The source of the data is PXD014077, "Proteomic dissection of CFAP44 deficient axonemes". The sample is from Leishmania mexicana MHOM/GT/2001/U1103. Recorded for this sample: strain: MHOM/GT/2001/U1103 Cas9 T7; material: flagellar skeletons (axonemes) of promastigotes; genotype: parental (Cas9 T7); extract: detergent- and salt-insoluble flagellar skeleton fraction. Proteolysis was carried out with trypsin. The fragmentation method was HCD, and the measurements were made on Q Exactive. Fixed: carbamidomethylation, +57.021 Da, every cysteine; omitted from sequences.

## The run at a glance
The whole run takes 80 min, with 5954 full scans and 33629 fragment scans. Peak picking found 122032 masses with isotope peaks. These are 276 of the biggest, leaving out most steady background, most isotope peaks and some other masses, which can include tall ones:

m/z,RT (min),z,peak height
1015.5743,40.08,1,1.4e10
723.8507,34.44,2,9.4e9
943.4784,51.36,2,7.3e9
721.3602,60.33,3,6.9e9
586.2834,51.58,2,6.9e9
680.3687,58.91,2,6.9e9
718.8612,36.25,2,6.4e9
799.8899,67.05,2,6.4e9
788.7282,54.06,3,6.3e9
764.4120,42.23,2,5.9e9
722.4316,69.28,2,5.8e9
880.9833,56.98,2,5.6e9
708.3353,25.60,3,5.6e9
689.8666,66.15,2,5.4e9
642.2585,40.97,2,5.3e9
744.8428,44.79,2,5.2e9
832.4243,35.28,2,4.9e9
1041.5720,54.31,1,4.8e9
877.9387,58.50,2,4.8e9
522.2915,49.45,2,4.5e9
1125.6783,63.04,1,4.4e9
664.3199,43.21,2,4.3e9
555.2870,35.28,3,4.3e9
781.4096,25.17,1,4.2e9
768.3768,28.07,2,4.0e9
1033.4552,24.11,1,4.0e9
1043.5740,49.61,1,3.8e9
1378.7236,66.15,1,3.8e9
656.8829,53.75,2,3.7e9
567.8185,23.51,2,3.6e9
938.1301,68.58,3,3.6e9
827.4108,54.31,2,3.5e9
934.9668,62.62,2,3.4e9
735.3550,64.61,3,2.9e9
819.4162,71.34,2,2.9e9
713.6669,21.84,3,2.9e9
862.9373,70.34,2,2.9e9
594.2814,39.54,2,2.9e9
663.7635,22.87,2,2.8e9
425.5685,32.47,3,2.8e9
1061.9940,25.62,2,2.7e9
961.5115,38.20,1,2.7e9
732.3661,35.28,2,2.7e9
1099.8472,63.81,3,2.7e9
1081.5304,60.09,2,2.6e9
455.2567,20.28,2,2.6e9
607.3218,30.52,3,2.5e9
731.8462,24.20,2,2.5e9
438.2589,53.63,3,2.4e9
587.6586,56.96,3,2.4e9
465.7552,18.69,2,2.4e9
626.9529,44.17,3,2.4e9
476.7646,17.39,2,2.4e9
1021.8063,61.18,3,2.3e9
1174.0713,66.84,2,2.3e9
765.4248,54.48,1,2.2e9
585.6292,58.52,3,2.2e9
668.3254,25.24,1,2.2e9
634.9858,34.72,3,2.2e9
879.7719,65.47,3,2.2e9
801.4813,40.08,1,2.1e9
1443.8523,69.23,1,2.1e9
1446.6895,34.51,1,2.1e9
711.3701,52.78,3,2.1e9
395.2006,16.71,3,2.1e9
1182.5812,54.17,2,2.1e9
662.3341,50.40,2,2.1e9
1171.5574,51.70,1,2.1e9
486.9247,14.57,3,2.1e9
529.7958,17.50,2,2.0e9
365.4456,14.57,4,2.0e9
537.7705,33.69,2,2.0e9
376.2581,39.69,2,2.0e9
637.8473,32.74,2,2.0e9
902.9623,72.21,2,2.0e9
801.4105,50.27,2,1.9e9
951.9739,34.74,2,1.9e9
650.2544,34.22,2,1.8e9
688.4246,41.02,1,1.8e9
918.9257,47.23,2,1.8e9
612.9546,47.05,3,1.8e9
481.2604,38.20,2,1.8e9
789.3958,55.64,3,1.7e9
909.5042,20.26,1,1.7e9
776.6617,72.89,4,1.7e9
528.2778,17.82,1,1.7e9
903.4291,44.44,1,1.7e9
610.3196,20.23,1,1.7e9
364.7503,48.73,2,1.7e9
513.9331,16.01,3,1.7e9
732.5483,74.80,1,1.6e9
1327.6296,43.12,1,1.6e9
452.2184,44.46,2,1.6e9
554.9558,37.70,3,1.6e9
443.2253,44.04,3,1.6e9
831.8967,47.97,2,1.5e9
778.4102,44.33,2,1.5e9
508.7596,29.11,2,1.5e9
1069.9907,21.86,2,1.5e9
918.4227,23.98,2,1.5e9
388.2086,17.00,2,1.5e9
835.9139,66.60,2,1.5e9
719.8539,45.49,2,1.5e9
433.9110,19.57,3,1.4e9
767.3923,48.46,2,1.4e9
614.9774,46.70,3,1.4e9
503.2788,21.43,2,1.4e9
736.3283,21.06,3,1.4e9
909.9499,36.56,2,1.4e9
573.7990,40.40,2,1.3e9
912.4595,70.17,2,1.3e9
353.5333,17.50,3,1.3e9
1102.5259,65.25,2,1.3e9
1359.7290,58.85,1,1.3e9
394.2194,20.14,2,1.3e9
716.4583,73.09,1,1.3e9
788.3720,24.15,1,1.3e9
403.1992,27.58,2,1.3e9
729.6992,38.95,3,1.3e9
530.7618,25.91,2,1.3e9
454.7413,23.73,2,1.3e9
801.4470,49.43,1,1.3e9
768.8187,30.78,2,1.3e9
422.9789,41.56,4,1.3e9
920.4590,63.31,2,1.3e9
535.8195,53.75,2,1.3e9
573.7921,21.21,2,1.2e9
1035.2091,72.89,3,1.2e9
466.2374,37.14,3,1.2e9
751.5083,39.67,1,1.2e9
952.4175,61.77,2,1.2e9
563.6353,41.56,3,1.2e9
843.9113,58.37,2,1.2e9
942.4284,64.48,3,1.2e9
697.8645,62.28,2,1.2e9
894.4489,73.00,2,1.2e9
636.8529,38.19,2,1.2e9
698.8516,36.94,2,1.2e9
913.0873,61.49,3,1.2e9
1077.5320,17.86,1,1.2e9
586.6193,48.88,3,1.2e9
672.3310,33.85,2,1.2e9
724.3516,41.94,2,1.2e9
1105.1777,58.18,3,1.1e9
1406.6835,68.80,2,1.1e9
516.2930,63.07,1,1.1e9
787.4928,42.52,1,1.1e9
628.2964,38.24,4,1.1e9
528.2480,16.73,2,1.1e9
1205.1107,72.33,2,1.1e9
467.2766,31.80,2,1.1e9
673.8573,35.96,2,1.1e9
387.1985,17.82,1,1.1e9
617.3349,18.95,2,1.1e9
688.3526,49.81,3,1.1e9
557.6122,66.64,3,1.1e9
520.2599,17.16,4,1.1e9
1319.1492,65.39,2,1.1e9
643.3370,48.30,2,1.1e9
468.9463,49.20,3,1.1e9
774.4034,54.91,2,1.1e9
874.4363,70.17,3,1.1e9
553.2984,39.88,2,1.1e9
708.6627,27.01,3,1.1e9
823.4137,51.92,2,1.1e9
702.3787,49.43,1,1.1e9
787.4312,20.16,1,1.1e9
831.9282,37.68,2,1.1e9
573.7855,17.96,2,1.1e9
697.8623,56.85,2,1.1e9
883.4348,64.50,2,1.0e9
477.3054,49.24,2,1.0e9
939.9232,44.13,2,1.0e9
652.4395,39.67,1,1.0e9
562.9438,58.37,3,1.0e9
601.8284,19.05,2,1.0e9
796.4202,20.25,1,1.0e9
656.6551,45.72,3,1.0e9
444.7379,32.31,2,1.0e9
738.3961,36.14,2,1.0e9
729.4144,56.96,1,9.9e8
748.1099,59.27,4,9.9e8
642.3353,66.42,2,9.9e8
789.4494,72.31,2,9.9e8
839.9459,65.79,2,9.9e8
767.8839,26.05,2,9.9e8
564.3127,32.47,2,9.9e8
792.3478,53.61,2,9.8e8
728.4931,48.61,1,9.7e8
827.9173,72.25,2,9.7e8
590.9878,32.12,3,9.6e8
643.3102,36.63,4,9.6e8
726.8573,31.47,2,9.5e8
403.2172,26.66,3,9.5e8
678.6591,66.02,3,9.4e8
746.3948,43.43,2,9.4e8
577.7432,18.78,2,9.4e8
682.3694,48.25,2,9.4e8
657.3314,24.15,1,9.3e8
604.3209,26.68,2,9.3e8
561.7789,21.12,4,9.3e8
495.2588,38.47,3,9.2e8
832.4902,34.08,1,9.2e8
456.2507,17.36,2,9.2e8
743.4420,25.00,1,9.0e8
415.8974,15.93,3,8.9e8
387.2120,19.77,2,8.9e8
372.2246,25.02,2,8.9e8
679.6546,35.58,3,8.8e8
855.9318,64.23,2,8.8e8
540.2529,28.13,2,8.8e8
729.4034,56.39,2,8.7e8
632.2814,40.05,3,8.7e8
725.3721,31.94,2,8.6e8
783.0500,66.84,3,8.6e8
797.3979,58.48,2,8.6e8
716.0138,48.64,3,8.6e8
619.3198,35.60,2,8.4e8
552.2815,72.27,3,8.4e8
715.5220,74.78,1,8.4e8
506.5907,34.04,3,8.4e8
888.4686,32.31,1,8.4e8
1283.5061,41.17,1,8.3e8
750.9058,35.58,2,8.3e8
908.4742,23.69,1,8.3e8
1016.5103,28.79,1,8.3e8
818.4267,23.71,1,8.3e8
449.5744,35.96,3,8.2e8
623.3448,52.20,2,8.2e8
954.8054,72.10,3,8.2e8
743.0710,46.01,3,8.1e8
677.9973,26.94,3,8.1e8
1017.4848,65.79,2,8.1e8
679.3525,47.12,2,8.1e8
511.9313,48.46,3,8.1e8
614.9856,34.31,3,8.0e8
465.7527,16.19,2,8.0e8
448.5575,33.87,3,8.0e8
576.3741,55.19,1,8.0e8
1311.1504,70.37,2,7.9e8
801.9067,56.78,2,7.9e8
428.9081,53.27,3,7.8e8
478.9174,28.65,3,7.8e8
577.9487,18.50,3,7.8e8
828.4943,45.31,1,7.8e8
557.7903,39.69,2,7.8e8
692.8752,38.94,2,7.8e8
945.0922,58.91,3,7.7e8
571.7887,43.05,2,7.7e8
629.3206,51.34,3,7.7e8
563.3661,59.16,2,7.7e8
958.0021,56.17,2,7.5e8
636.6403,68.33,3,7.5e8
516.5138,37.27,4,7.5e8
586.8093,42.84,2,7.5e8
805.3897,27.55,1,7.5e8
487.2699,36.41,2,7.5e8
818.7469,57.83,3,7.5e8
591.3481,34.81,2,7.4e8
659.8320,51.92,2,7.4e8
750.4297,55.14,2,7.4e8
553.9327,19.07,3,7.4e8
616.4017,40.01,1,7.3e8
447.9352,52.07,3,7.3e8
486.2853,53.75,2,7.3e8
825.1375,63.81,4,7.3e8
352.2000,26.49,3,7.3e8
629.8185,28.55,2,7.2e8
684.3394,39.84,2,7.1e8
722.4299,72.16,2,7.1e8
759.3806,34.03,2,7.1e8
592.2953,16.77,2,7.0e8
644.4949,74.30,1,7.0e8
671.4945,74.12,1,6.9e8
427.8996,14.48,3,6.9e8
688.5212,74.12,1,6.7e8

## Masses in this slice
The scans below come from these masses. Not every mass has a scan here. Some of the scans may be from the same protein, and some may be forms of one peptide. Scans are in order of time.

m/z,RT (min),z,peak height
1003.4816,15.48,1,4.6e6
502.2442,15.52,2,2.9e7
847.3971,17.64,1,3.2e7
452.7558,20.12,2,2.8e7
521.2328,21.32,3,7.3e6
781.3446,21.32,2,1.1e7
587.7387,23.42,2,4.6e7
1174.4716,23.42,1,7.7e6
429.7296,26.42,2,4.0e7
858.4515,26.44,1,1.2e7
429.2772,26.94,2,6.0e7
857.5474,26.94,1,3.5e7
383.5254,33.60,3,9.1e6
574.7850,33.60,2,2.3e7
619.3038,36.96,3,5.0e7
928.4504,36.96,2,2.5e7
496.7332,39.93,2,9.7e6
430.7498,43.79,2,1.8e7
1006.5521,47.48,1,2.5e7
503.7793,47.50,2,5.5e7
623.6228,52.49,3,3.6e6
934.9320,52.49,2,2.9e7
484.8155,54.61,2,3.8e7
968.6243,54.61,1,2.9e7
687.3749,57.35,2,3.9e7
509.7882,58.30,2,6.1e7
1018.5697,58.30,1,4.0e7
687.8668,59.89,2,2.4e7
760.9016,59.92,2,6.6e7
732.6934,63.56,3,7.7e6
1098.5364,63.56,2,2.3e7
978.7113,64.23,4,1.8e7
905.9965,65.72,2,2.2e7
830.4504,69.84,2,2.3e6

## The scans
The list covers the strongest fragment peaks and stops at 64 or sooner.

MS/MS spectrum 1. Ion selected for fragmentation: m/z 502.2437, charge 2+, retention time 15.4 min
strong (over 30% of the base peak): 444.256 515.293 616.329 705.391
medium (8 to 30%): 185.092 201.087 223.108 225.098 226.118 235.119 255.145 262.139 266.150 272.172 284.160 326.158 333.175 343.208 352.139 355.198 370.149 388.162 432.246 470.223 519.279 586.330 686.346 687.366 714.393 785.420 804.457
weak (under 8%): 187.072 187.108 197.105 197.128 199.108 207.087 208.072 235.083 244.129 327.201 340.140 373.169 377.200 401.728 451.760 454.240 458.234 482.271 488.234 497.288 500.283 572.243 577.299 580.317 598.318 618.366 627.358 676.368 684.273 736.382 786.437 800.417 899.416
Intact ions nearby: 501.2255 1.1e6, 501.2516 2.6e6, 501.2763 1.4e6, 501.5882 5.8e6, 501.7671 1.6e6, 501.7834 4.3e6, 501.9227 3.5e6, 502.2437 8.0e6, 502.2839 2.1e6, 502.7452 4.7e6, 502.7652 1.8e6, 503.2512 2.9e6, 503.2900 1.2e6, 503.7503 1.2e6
Peptide candidates:
1. YSHPSVADK (prob. 90%)
Peak labels: 262.139: y2, 333.175: y3, 432.246: y4, 519.279: y5, 616.329: y6, 377.200: y7(2+), 388.162: b3, 572.243: b5, 244.129: y2-H2O, 598.318: y6-H2O, 370.149: b3-H2O, 223.108: a2, 266.150: internal PSV-H2O, 284.160: internal PSV, 355.198: internal PSVA, 373.169: internal SVAD, 470.223: internal PSVAD

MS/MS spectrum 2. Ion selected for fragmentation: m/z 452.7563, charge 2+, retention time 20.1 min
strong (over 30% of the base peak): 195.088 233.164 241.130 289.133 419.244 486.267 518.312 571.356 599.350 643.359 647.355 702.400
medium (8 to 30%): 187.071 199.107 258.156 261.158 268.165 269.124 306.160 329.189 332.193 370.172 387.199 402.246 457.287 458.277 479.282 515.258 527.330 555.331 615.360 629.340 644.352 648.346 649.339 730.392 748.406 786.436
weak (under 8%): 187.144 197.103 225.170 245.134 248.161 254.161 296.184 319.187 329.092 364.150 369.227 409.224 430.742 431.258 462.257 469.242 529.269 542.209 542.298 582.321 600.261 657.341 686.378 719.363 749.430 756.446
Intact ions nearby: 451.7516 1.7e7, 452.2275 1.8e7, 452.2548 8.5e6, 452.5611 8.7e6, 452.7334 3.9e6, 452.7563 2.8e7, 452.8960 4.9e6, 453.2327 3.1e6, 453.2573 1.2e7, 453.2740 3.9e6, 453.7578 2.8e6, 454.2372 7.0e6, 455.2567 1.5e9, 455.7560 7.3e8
Peptide candidates:
1. TREVLMR (prob. 99%)
Peak labels: 306.160: y2, 419.244: y3, 518.312: y4, 647.355: y5, 258.156: b2, 387.199: b3, 486.267: b4, 599.350: b5, 730.392: b6, 289.133: y2-NH3, 629.340: y5-H2O, 786.436: y6-NH3, 241.130: b2-NH3, 370.172: b3-NH3, 469.242: b4-NH3, 582.321: b5-NH3, 571.356: a5, 702.400: a6, 245.134: internal LM

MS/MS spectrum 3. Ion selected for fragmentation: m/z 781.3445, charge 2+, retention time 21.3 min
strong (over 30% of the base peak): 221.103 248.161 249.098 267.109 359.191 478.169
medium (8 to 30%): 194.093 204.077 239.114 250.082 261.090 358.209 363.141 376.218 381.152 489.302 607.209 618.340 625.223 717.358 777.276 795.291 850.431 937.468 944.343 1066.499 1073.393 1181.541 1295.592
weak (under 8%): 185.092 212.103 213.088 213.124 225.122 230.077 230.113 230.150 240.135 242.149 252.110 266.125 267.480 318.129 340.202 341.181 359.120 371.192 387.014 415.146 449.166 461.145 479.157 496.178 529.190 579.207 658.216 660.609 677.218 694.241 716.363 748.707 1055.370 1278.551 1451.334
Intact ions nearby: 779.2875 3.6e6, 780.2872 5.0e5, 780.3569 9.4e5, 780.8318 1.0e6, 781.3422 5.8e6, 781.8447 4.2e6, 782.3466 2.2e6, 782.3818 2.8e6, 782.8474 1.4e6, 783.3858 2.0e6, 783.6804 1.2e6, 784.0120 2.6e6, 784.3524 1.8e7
Peptide candidates:
1. EHNDESTMELQTK (prob. 99%)
Peak labels: 248.161: y2, 376.218: y3, 489.302: y4, 618.340: y5, 850.431: y7, 937.468: y8, 1066.499: y9, 1181.541: y10, 1295.592: y11, 267.109: b2, 381.152: b3, 496.178: b4, 625.223: b5, 944.343: b8, 1073.393: b9, 230.150: y2-H2O, 358.209: y3-H2O, 359.191: y3-NH3, 1278.551: y11-NH3, 249.098: b2-H2O, 363.141: b3-H2O, 478.169: b4-H2O, 479.157: b4-NH3, 607.209: b5-H2O, 694.241: b6-H2O, 795.291: b7-H2O, 1055.370: b9-H2O, 239.114: a2, 212.103: internal QT-H2O, 230.077: internal ND, 230.113: internal QT, 242.149: internal LQ, 252.110: internal HN, 261.090: internal ME, 318.129: internal EST, 359.120: internal NDE, 371.192: internal ELQ

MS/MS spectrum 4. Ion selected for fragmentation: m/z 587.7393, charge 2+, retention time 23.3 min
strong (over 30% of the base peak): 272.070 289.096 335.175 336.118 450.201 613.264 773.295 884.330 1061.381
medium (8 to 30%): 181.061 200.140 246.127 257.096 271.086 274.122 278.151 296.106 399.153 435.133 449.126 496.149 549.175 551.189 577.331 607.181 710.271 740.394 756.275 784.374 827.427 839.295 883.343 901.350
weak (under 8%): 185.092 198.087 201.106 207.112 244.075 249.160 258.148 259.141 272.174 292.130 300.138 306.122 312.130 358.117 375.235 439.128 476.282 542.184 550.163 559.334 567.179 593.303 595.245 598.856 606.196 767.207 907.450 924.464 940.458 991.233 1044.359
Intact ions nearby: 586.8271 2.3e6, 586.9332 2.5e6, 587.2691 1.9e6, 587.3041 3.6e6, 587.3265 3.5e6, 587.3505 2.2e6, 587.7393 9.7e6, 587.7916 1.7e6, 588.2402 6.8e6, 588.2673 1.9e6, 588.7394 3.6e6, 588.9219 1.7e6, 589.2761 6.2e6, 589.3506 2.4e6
Peptide candidates:
1. ICQCYDGMK (prob. 99%)
Peak labels: 278.151: y2, 335.175: y3, 450.201: y4, 613.264: y5, 773.295: y6, 901.350: y7, 1061.381: y8, 274.122: b2, 756.275: y6-NH3, 883.343: y7-H2O, 884.330: y7-NH3, 1044.359: y8-NH3, 246.127: a2, 289.096: internal CQ, 336.118: internal YDG, 439.128: internal CYD, 449.126: internal CQC, 496.149: internal CYDG

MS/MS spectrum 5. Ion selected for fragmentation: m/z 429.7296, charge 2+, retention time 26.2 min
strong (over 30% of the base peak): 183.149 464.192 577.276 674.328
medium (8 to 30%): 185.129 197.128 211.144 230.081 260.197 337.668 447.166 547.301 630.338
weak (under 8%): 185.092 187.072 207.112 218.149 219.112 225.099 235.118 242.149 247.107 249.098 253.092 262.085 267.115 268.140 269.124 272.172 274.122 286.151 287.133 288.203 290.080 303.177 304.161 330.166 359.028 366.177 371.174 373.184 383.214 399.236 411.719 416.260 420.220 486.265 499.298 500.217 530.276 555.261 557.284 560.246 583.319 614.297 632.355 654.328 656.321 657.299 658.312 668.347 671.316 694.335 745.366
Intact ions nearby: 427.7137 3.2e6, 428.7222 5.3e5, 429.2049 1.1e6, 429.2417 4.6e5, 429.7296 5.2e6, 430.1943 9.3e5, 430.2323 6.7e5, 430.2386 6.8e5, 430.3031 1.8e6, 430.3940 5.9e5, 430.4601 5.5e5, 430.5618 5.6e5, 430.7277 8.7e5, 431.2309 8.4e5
Peptide candidates:
1. LAPLCER (prob. 99%)
Peak labels: 304.161: y2, 464.192: y3, 577.276: y4, 674.328: y5, 337.668: y5(2+), 745.366: y6, 373.184: y6(2+), 185.129: b2, 286.151: y2-H2O, 287.133: y2-NH3, 447.166: y3-NH3, 560.246: y4-NH3, 656.321: y5-H2O, 657.299: y5-NH3, 183.149: internal PL-CO, 211.144: internal PL, 262.085: internal CE-CO, 274.122: internal LC, 290.080: internal CE, 371.174: internal PLC, 500.217: internal PLCE

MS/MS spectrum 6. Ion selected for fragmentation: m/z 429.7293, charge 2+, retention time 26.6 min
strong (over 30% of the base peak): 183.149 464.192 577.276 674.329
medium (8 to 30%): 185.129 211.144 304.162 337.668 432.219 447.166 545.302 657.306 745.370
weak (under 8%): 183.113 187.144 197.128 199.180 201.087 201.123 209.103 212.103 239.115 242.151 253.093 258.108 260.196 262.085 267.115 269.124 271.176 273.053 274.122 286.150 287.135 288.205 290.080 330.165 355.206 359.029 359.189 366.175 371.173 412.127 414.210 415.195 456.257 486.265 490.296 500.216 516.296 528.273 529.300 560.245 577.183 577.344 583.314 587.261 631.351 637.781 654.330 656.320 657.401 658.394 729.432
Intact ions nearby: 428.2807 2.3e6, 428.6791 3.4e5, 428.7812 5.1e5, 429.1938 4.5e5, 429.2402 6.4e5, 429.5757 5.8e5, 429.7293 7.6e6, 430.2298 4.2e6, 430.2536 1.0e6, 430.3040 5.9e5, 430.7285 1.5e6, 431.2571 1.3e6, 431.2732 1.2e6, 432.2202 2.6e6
Same precursor as scan 5 and at about the same time. Recurring here: that scan's b2, y2, y3, y4, y5, y5(2+) and y6.
Peptide candidates:
1. LAPLCER (prob. 99%)
Peak labels: 304.162: y2, 464.192: y3, 577.276: y4, 674.329: y5, 337.668: y5(2+), 745.370: y6, 185.129: b2, 286.150: y2-H2O, 287.135: y2-NH3, 447.166: y3-NH3, 560.245: y4-NH3, 656.320: y5-H2O, 657.306: y5-NH3, 183.149: internal PL-CO, 211.144: internal PL, 262.085: internal CE-CO, 274.122: internal LC, 290.080: internal CE, 371.173: internal PLC, 500.216: internal PLCE

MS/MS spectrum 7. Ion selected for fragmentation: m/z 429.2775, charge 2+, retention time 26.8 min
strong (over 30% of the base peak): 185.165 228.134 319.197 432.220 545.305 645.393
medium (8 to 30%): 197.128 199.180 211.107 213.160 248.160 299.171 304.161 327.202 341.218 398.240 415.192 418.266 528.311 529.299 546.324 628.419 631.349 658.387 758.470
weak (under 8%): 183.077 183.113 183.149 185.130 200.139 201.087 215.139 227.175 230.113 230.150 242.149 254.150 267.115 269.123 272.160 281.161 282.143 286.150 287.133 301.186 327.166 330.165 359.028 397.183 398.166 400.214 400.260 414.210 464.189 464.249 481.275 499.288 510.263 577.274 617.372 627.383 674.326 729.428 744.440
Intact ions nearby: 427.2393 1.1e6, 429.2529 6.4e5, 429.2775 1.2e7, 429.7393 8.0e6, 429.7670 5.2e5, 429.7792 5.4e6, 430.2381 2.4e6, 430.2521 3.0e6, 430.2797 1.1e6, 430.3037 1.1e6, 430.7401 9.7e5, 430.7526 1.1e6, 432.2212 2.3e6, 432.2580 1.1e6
Peptide candidates:
1. VIVQVATK (prob. 99%)
Peak labels: 248.160: y2, 319.197: y3, 418.266: y4, 546.324: y5, 645.393: y6, 758.470: y7, 213.160: b2, 230.150: y2-H2O, 301.186: y3-H2O, 528.311: y5-H2O, 529.299: y5-NH3, 627.383: y6-H2O, 185.165: a2, 200.139: internal VQ-CO, 228.134: internal VQ, 254.150: internal VAT-H2O, 272.160: internal VAT, 299.171: internal QVA, 327.202: internal VQV, 341.218: internal IVQ, 398.240: internal VQVA

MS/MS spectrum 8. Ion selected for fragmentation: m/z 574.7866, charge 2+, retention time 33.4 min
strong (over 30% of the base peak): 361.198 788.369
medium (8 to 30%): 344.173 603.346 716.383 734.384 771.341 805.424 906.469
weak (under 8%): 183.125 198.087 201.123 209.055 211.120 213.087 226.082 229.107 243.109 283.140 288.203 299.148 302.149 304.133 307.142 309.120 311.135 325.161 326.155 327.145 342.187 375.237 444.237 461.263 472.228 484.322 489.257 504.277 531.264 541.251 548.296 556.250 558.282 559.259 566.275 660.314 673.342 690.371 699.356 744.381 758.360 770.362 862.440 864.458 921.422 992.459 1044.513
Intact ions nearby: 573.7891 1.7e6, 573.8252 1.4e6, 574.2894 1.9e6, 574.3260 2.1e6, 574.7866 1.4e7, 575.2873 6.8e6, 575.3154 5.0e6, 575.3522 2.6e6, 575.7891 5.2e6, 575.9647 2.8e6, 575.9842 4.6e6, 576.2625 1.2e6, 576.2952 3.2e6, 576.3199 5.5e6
Peptide candidates:
1. RANFSPDWR (prob. 99%)
Peak labels: 361.198: y2, 660.314: y5, 921.422: y7, 992.459: y8, 342.187: b3, 489.257: b4, 673.342: b6, 788.369: b7, 344.173: y2-NH3, 556.250: y4-NH3, 211.120: b2-NH3, 325.161: b3-NH3, 472.228: b4-NH3, 558.282: b5-H2O, 559.259: b5-NH3, 770.362: b7-H2O, 771.341: b7-NH3, 461.263: a4, 566.275: precursor-NH3(2+), 213.087: internal PD

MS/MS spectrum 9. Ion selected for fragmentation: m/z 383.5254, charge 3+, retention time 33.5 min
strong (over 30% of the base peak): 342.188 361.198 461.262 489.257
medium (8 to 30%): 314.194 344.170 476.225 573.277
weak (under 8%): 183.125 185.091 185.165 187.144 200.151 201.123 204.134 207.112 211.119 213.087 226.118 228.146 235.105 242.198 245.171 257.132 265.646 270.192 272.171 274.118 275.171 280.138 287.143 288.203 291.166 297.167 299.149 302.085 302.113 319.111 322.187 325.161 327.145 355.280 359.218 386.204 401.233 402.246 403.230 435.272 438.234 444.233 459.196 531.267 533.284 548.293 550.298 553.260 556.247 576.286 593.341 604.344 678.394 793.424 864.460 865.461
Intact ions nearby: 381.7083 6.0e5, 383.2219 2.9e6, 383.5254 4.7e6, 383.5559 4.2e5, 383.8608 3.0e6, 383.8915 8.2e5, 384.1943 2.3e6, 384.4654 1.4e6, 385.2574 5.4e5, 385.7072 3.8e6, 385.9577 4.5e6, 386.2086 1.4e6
Same neutral mass as scan 8, at another charge and at about the same time. Recurring here: scan 8's b3, b4 and y2.
Peptide candidates:
1. RANFSPDWR (prob. 99%)
Peak labels: 361.198: y2, 476.225: y3, 573.277: y4, 287.143: y4(2+), 228.146: b2, 342.188: b3, 489.257: b4, 576.286: b5, 344.170: y2-NH3, 459.196: y3-NH3, 556.247: y4-NH3, 211.119: b2-NH3, 325.161: b3-NH3, 280.138: b5-NH3(2+), 200.151: a2, 314.194: a3, 461.262: a4, 548.293: a5, 185.091: internal SP, 207.112: internal FS-CO, 213.087: internal PD, 235.105: internal FS, 274.118: internal DW-CO, 302.113: internal DW

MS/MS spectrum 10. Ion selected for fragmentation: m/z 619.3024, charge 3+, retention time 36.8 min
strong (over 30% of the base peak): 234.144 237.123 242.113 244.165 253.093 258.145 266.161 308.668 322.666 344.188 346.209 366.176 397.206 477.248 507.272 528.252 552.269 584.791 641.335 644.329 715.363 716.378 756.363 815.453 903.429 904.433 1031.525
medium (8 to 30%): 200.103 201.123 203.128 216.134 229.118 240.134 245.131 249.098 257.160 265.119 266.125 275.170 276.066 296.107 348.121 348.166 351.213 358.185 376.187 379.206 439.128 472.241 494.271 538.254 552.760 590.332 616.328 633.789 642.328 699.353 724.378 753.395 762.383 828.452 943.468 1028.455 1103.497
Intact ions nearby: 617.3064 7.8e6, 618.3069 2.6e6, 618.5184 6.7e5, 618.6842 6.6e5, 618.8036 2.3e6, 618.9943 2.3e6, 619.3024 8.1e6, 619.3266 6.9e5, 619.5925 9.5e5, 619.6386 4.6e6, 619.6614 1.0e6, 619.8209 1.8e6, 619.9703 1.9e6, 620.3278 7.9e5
Peptide candidates:
1. AGLHQHAIDCYIMAQK (prob. 99%)
Peak labels: 275.170: y2, 346.209: y3, 477.248: y4, 590.332: y5, 753.395: y6, 1028.455: y8, 379.206: b4, 507.272: b5, 644.329: b6, 322.666: b6(2+), 715.363: b7, 358.185: b7(2+), 828.452: b8, 943.468: b9, 472.241: b9(2+), 1103.497: b10, 633.789: b11(2+), 257.160: y2-H2O, 258.145: y2-NH3, 245.131: b5-H2O(2+), 351.213: a4, 616.328: a6, 439.128: internal DCY

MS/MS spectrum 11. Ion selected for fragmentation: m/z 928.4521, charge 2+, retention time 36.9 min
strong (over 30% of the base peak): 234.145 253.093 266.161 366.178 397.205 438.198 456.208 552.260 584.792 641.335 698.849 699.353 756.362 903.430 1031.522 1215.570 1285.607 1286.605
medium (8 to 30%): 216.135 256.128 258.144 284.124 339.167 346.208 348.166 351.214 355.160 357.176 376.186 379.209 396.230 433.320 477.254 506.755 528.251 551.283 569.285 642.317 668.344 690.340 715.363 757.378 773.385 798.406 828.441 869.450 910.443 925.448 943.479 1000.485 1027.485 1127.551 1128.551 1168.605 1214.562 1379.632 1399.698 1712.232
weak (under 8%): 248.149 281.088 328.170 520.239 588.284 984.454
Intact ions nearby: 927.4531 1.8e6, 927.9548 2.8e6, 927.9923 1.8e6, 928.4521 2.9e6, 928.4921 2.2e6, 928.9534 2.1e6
Same neutral mass as scan 10, at another charge and at about the same time. The peaks in common include that scan's b4, b7, b8, b9, y3 and y4.
Peptide candidates:
1. AGLHQHAIDCYIMAQK (prob. 90%)
Peak labels: 346.208: y3, 477.254: y4, 379.209: b4, 715.363: b7, 828.441: b8, 943.479: b9, 552.260: b10(2+), 1379.632: b12, 690.340: b12(2+), 258.144: y2-NH3, 925.448: b9-H2O, 351.214: a4

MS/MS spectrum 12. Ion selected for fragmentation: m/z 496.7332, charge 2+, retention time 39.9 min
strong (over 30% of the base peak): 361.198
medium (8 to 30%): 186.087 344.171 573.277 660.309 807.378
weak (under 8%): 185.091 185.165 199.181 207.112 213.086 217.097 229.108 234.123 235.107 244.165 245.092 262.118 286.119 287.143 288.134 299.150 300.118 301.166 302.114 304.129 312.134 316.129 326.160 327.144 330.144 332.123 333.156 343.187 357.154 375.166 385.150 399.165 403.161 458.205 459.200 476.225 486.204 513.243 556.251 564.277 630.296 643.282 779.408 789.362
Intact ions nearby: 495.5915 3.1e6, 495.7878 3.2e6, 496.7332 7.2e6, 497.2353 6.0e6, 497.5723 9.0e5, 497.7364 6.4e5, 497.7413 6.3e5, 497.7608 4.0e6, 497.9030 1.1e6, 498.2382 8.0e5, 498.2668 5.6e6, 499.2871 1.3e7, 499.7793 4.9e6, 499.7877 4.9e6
Compared with scan 9, this peptide measures about 156.10 Da lighter. The peaks in common include that scan's y2, y3, y4 and y4(2+). Moved by the same mass: scan 9's b3 to 186.087 (b2 here), b4 to 333.156 (b3 here).
Peptide candidates:
1. ANFSPDWR (prob. 99%)
Peak labels: 361.198: y2, 476.225: y3, 573.277: y4, 287.143: y4(2+), 660.309: y5, 807.378: y6, 186.087: b2, 333.156: b3, 343.187: y2-H2O, 344.171: y2-NH3, 459.200: y3-NH3, 556.251: y4-NH3, 643.282: y5-NH3, 789.362: y6-H2O, 316.129: b3-NH3, 403.161: b4-NH3, 185.091: internal SP, 207.112: internal FS-CO, 213.086: internal PD, 217.097: internal FS-H2O, 234.123: internal NF-CO, 235.107: internal FS, 262.118: internal NF, 300.118: internal SPD, 302.114: internal DW, 399.165: internal PDW

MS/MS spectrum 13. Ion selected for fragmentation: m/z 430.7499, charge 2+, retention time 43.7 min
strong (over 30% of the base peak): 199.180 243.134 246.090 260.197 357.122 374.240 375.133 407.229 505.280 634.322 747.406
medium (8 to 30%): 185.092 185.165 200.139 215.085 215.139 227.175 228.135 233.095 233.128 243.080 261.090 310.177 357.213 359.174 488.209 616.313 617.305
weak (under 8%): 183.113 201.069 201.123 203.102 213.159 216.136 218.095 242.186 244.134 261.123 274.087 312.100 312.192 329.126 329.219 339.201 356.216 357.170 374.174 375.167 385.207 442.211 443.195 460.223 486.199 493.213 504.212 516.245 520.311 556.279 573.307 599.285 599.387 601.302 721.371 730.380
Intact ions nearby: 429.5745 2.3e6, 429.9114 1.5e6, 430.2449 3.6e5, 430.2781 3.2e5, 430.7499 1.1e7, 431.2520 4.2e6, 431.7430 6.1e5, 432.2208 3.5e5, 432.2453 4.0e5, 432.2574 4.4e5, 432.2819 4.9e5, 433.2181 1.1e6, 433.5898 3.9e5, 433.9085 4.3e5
Peptide candidates:
1. LLEMNLK (prob. 99%)
Peak labels: 260.197: y2, 374.240: y3, 505.280: y4, 634.322: y5, 747.406: y6, 227.175: b2, 356.216: b3, 601.302: b5, 242.186: y2-H2O, 357.213: y3-NH3, 616.313: y5-H2O, 730.380: y6-NH3, 199.180: a2, 573.307: a5, 200.139: internal NL-CO, 215.139: internal LE-CO, 218.095: internal MN-CO, 228.135: internal NL, 233.095: internal EM-CO, 243.080: internal EM-H2O, 243.134: internal LE, 246.090: internal MN, 261.090: internal EM, 357.122: internal EMN-H2O, 359.174: internal MNL, 374.174: internal LEM, 375.133: internal EMN

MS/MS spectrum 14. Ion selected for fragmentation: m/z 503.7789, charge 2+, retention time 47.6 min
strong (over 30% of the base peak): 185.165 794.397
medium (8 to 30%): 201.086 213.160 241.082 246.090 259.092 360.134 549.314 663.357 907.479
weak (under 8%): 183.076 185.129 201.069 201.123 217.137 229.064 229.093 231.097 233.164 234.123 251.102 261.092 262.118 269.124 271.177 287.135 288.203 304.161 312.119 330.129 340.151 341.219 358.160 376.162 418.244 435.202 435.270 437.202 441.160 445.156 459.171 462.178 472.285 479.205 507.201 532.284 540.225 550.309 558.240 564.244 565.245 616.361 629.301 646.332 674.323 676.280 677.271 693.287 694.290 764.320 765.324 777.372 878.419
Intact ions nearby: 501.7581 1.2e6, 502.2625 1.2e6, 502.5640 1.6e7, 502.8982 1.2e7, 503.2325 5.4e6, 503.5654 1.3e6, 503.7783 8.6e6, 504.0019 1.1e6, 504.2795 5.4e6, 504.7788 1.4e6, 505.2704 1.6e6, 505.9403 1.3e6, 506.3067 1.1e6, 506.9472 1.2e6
Peptide candidates:
1. VIMNNFIR (prob. 99%)
Peak labels: 288.203: y2, 435.270: y3, 549.314: y4, 663.357: y5, 794.397: y6, 907.479: y7, 213.160: b2, 271.177: y2-NH3, 418.244: y3-NH3, 532.284: y4-NH3, 646.332: y5-NH3, 777.372: y6-NH3, 185.165: a2, 229.093: internal NN, 234.123: internal NF-CO, 246.090: internal MN, 262.118: internal NF, 360.134: internal MNN, 376.162: internal NNF, 507.201: internal MNNF
Likely interfering peptide: EAEEVALAEEMER [z=3] - 201.086: b2, 304.161: y2, 330.129: b3, 435.202: y3, 459.171: b4, 558.240: b5, 564.244: y4, 693.287: y5, 764.320: y6

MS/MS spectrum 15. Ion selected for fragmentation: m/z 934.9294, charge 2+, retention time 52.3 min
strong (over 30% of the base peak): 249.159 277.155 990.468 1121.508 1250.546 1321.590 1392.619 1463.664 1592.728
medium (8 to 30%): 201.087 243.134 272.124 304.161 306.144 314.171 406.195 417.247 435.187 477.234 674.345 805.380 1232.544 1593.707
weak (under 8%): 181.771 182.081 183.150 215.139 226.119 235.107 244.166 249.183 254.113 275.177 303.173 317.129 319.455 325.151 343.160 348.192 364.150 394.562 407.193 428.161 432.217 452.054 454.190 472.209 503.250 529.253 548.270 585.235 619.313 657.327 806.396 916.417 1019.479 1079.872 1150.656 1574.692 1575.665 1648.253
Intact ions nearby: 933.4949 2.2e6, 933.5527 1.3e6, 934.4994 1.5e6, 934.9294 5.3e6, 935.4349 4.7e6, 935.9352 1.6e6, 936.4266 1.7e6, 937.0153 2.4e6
Peptide candidates:
1. YIEAAAEMGQMQELER (prob. 99%)
Peak labels: 304.161: y2, 417.247: y3, 674.345: y5, 805.380: y6, 990.468: y8, 1121.508: y9, 1250.546: y10, 1321.590: y11, 1392.619: y12, 1463.664: y13, 277.155: b2, 406.195: b3, 477.234: b4, 548.270: b5, 619.313: b6, 657.327: y5-NH3, 916.417: y7-NH3, 1232.544: y10-H2O, 1574.692: y14-H2O, 1575.665: y14-NH3, 249.159: a2, 201.087: internal EA, 215.139: internal IE-CO, 243.134: internal IE, 254.113: internal EAA-H2O, 272.124: internal EAA, 314.171: internal IEA, 317.129: internal MGQ, 343.160: internal EAAA

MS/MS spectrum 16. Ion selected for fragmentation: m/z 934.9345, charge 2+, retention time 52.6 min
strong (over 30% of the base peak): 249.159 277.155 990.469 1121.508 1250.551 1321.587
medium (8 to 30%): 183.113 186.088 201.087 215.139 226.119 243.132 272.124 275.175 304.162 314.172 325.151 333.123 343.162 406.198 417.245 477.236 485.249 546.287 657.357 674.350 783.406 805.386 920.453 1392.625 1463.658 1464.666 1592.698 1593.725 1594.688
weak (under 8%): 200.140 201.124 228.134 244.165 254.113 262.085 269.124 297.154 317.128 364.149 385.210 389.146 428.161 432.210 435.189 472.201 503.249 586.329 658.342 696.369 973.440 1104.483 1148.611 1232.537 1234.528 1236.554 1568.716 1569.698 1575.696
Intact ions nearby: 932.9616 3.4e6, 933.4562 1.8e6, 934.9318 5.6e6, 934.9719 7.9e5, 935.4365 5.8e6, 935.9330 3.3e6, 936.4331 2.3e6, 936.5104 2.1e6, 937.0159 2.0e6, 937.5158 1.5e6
The same precursor as scan 15 and at about the same time. Recurring here: that scan's y5, y6, y8, y9, y10, y11, y12 and y13.
Peptide candidates:
1. YIEAAAEMGQMQELER (prob. 99%)
Peak labels: 304.162: y2, 417.245: y3, 546.287: y4, 674.350: y5, 805.386: y6, 990.469: y8, 1121.508: y9, 1250.551: y10, 1321.587: y11, 1392.625: y12, 1463.658: y13, 1592.698: y14, 277.155: b2, 406.198: b3, 477.236: b4, 973.440: y8-NH3, 1104.483: y9-NH3, 1232.537: y10-H2O, 249.159: a2, 186.088: internal GQ, 201.087: internal EA, 215.139: internal IE-CO, 243.132: internal IE, 254.113: internal EAA-H2O, 272.124: internal EAA, 314.172: internal IEA, 317.128: internal MGQ, 343.162: internal EAAA, 385.210: internal IEAA, 1464.666: y13 iso1

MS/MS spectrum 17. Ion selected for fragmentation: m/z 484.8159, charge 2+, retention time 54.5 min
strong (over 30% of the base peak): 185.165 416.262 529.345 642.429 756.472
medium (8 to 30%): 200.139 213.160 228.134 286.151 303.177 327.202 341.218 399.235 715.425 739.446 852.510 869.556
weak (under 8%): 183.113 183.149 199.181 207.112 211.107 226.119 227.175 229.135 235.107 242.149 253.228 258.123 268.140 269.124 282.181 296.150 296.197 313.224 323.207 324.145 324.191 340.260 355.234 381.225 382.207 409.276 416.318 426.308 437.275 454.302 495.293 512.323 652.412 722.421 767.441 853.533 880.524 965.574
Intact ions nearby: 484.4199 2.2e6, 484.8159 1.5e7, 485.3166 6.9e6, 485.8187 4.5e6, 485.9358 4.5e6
Peptide candidates:
1. VLNLLLQR (prob. 99%)
Peak labels: 303.177: y2, 416.262: y3, 529.345: y4, 642.429: y5, 756.472: y6, 869.556: y7, 213.160: b2, 327.202: b3, 286.151: y2-NH3, 399.235: y3-NH3, 512.323: y4-NH3, 739.446: y6-NH3, 185.165: a2, 199.181: internal LL-CO, 200.139: internal LN-CO, 227.175: internal LL, 228.134: internal LN, 242.149: internal LQ, 340.260: internal LLL, 341.218: internal LNL, 355.234: internal LLQ, 454.302: internal LNLL

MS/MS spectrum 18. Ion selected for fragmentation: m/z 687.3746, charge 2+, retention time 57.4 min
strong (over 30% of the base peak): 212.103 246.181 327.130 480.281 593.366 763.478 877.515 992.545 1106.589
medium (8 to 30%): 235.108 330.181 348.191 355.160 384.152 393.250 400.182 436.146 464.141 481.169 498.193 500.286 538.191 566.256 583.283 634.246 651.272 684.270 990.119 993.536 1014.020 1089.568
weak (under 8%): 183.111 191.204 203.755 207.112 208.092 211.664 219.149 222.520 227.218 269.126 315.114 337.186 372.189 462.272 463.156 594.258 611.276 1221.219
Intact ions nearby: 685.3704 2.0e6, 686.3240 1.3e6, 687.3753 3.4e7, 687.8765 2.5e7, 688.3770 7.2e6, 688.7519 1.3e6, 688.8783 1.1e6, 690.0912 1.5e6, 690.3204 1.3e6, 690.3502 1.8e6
Peptide candidates:
1. IGPNDNGIISFVK (prob. 99%)
Peak labels: 246.181: y2, 393.250: y3, 480.281: y4, 593.366: y5, 763.478: y7, 877.515: y8, 992.545: y9, 1106.589: y10, 611.276: b6, 462.272: y4-H2O, 1089.568: y10-NH3, 594.258: b6-NH3, 651.272: b7-NH3, 583.283: a6, 207.112: internal SF-CO, 212.103: internal PN, 235.108: internal SF, 269.126: internal GPN, 327.130: internal PND, 330.181: internal ISF-H2O, 348.191: internal ISF, 384.152: internal GPND, 400.182: internal DNGI, 498.193: internal PNDNG

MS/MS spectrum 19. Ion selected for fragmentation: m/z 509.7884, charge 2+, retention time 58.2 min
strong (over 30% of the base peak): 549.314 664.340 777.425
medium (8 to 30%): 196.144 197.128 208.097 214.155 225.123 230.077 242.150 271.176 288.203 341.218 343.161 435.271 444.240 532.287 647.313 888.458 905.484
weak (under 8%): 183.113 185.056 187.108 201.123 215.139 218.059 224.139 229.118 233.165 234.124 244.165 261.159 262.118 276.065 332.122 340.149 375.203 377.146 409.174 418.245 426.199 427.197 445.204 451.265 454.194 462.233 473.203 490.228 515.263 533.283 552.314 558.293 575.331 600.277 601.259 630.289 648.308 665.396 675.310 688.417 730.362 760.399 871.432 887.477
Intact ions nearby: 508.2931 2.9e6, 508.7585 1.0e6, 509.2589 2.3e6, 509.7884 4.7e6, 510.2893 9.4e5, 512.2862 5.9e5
Peptide candidates:
1. LQLDNFLR (prob. 99%)
Peak labels: 288.203: y2, 435.271: y3, 549.314: y4, 664.340: y5, 777.425: y6, 905.484: y7, 242.150: b2, 271.176: y2-NH3, 418.245: y3-NH3, 532.287: y4-NH3, 647.313: y5-NH3, 760.399: y6-NH3, 887.477: y7-H2O, 888.458: y7-NH3, 444.240: y7-H2O(2+), 224.139: b2-H2O, 225.123: b2-NH3, 214.155: a2, 201.123: internal LD-CO, 229.118: internal LD, 230.077: internal DN, 233.165: internal FL-CO, 234.124: internal NF-CO, 261.159: internal FL, 262.118: internal NF, 343.161: internal LDN, 375.203: internal NFL, 377.146: internal DNF, 490.228: internal LDNF

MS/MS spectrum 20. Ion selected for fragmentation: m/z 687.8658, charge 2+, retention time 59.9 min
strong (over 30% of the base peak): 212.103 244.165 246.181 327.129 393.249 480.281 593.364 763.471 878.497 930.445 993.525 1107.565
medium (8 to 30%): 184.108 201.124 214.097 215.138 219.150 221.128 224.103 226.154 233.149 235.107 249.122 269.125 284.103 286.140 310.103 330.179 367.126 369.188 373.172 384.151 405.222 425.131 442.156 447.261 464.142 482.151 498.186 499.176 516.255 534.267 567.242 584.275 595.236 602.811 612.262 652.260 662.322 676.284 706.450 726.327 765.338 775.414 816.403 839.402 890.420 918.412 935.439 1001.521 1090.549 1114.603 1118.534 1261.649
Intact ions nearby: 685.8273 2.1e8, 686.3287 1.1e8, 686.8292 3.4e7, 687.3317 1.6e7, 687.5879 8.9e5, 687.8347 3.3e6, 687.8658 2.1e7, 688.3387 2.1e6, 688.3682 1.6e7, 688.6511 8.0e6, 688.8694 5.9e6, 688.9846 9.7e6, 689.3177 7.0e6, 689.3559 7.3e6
Against scan 18, this peptide measures about 0.98 Da heavier. Recurring here: scan 18's y2, y3, y4, y5 and y7. Shifted by that mass: that scan's b6 to 612.262, y8 to 878.497, y9 to 993.525, y10 to 1107.565.
Peptide candidates:
1. IGPNDN[Deamidated]GIISFVK (prob. 99%)
Peak labels: 246.181: y2, 393.249: y3, 480.281: y4, 593.364: y5, 706.450: y6, 763.471: y7, 878.497: y8, 993.525: y9, 1107.565: y10, 602.811: y11(2+), 1261.649: y12, 612.262: b6, 1090.549: y10-NH3, 595.236: b6-NH3, 652.260: b7-NH3, 765.338: b8-NH3, 184.108: internal PN-CO, 201.124: internal IS, 212.103: internal PN, 235.107: internal SF, 269.125: internal GPN, 286.140: internal N[Deamidated]GI, 327.129: internal PND, 384.151: internal GPND, 442.156: internal PNDN[Deamidated], 447.261: internal ISFV, 499.176: internal PNDN[Deamidated]G

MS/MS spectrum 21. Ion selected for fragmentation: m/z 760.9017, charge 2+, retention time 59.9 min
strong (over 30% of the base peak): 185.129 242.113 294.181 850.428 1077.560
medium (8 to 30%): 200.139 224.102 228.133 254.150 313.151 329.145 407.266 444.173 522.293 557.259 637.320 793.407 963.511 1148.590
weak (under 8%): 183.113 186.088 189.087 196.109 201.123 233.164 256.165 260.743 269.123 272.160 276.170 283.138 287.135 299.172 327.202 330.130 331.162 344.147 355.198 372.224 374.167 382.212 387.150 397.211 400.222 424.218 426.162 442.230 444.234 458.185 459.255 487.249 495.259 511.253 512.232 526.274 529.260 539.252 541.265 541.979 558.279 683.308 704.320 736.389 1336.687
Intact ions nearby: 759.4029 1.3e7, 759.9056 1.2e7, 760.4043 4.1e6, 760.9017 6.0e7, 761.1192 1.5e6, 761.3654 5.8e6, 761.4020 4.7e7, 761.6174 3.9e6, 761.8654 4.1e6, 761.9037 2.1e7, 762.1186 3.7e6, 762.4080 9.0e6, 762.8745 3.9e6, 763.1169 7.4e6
Peptide candidates:
1. IASTANLGGVDDLFK (prob. 99%)
Peak labels: 294.181: y2, 407.266: y3, 522.293: y4, 637.320: y5, 736.389: y6, 793.407: y7, 397.211: y7(2+), 850.428: y8, 963.511: y9, 1077.560: y10, 1148.590: y11, 1336.687: y13, 185.129: b2, 272.160: b3, 276.170: y2-H2O, 254.150: b3-H2O, 355.198: b4-H2O, 541.265: b6-NH3, 186.088: internal AN, 189.087: internal ST, 200.139: internal NL-CO, 228.133: internal NL, 269.123: internal TAN-H2O, 287.135: internal TAN, 299.172: internal ANL, 327.202: internal LGGV, 329.145: internal GGVD, 330.130: internal VDD, 331.162: internal ASTA, 344.147: internal DDL, 374.167: internal STAN, 387.150: internal GVDD, 400.222: internal TANL

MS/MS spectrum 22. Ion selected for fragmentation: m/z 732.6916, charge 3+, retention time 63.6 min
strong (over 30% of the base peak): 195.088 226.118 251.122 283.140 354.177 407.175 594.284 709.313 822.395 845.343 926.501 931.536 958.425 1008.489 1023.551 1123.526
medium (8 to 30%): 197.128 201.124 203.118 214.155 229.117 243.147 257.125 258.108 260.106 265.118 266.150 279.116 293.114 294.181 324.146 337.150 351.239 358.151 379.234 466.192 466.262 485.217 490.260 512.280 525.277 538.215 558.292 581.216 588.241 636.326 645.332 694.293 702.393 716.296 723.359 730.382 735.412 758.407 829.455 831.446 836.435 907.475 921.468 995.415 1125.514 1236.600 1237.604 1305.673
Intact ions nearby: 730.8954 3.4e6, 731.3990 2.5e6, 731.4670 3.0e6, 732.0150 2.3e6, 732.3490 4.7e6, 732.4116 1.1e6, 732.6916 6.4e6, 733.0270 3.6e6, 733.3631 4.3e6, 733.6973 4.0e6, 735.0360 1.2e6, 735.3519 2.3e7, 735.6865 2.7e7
Peptide candidates:
1. FMQMPQQPGQPPAISTYFK (prob. 99%)
Peak labels: 294.181: y2, 558.292: y4, 758.407: y6, 926.501: y8, 1023.551: y9, 512.280: y9(2+), 1305.673: y12, 279.116: b2, 407.175: b3, 538.215: b4, 251.122: a2, 266.150: internal PPA, 283.140: internal QPG, 354.177: internal PQQ, 379.234: internal PPAI, 466.262: internal PPAIS, 485.217: internal QMPQ

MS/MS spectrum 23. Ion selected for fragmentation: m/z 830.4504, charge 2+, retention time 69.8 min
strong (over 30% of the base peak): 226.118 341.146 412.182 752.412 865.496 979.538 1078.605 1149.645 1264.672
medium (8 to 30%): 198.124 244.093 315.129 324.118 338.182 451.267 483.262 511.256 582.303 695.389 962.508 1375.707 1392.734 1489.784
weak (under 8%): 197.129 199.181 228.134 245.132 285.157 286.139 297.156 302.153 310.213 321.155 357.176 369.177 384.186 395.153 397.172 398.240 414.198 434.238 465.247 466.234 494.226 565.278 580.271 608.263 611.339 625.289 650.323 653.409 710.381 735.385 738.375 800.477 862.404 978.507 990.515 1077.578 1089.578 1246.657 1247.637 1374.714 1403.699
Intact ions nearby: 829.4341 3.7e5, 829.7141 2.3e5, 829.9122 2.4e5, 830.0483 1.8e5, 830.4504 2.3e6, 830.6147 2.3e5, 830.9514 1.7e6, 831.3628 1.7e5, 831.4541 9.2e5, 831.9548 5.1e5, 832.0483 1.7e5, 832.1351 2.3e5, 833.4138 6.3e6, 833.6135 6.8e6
Peptide candidates:
1. VAPQDAVNLGLMLYR (prob. 99%)
Peak labels: 338.182: y2, 451.267: y3, 582.303: y4, 695.389: y5, 752.412: y6, 865.496: y7, 979.538: y8, 1149.645: y10, 1264.672: y11, 1392.734: y12, 1489.784: y13, 511.256: b5, 321.155: y2-NH3, 434.238: y3-NH3, 565.278: y4-NH3, 735.385: y6-NH3, 962.508: y8-NH3, 1246.657: y11-H2O, 1247.637: y11-NH3, 1374.714: y12-H2O, 1375.707: y12-NH3, 494.226: b5-NH3, 198.124: internal PQ-CO, 226.118: internal PQ, 228.134: internal NL, 244.093: internal QD, 245.132: internal LM, 285.157: internal AVN, 286.139: internal DAV, 297.156: internal APQ, 302.153: internal GLM, 315.129: internal QDA, 341.146: internal PQD, 398.240: internal AVNL, 412.182: internal APQD, 414.198: internal QDAV

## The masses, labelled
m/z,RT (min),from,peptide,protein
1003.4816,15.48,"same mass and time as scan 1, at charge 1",YSHPSVADK,Clathrin heavy chain (E9AST4)
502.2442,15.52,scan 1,YSHPSVADK,Clathrin heavy chain (E9AST4)
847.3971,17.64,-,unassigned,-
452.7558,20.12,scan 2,TREVLMR,Clathrin heavy chain (E9AST4)
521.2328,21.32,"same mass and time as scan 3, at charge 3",EHNDESTMELQTK,Clathrin heavy chain (E9AST4)
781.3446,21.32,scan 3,EHNDESTMELQTK,Clathrin heavy chain (E9AST4)
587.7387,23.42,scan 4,ICQCYDGMK,Clathrin heavy chain (E9AST4)
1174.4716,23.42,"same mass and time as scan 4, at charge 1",ICQCYDGMK,Clathrin heavy chain (E9AST4)
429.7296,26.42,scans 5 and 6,LAPLCER,Clathrin heavy chain (E9AST4)
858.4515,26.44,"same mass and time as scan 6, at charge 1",LAPLCER,Clathrin heavy chain (E9AST4)
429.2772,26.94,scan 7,VIVQVATK,Clathrin heavy chain (E9AST4)
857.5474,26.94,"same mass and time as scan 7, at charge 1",VIVQVATK,Clathrin heavy chain (E9AST4)
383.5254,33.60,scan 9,RANFSPDWR,Clathrin heavy chain (E9AST4)
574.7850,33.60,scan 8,RANFSPDWR,Clathrin heavy chain (E9AST4)
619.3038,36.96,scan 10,AGLHQHAIDCYIMAQK,Clathrin heavy chain (E9AST4)
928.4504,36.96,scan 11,AGLHQHAIDCYIMAQK,Clathrin heavy chain (E9AST4)
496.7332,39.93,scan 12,ANFSPDWR,Clathrin heavy chain (E9AST4)
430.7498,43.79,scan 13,LLEMNLK,Clathrin heavy chain (E9AST4)
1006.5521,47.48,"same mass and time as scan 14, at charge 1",VIMNNFIR,Clathrin heavy chain (E9AST4)
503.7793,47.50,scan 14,VIMNNFIR,Clathrin heavy chain (E9AST4)
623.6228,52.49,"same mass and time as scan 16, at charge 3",YIEAAAEMGQMQELER,Clathrin heavy chain (E9AST4)
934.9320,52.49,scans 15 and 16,YIEAAAEMGQMQELER,Clathrin heavy chain (E9AST4)
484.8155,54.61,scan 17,VLNLLLQR,Clathrin heavy chain (E9AST4)
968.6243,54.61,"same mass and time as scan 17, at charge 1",VLNLLLQR,Clathrin heavy chain (E9AST4)
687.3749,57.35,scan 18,IGPNDNGIISFVK,Clathrin heavy chain (E9AST4)
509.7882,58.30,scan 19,LQLDNFLR,Clathrin heavy chain (E9AST4)
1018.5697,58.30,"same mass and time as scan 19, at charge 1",LQLDNFLR,Clathrin heavy chain (E9AST4)
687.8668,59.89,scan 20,IGPNDN[Deamidated]GIISFVK,Clathrin heavy chain (E9AST4)
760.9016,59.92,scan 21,IASTANLGGVDDLFK,Clathrin heavy chain (E9AST4)
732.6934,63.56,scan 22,FMQMPQQPGQPPAISTYFK,Clathrin heavy chain (E9AST4)
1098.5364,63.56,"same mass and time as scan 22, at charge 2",FMQMPQQPGQPPAISTYFK,Clathrin heavy chain (E9AST4)
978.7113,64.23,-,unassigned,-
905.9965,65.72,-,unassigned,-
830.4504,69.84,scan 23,VAPQDAVNLGLMLYR,Clathrin heavy chain (E9AST4)

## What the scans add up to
- Scans 1, 2, 3, 4, 5, 6, 7, 8, 9, 10, 11, 12, 13, 14, 15, 16, 17, 18, 19, 20, 21, 22 and 23: 18 peptides of Clathrin heavy chain (LMXM_36_1630, E9AST4). These scans cover residues 330-342, 354-376, 397-422, 491-498, 510-541, 577-605, 611-642, 697-704 and 747-762 of its 1693 residues.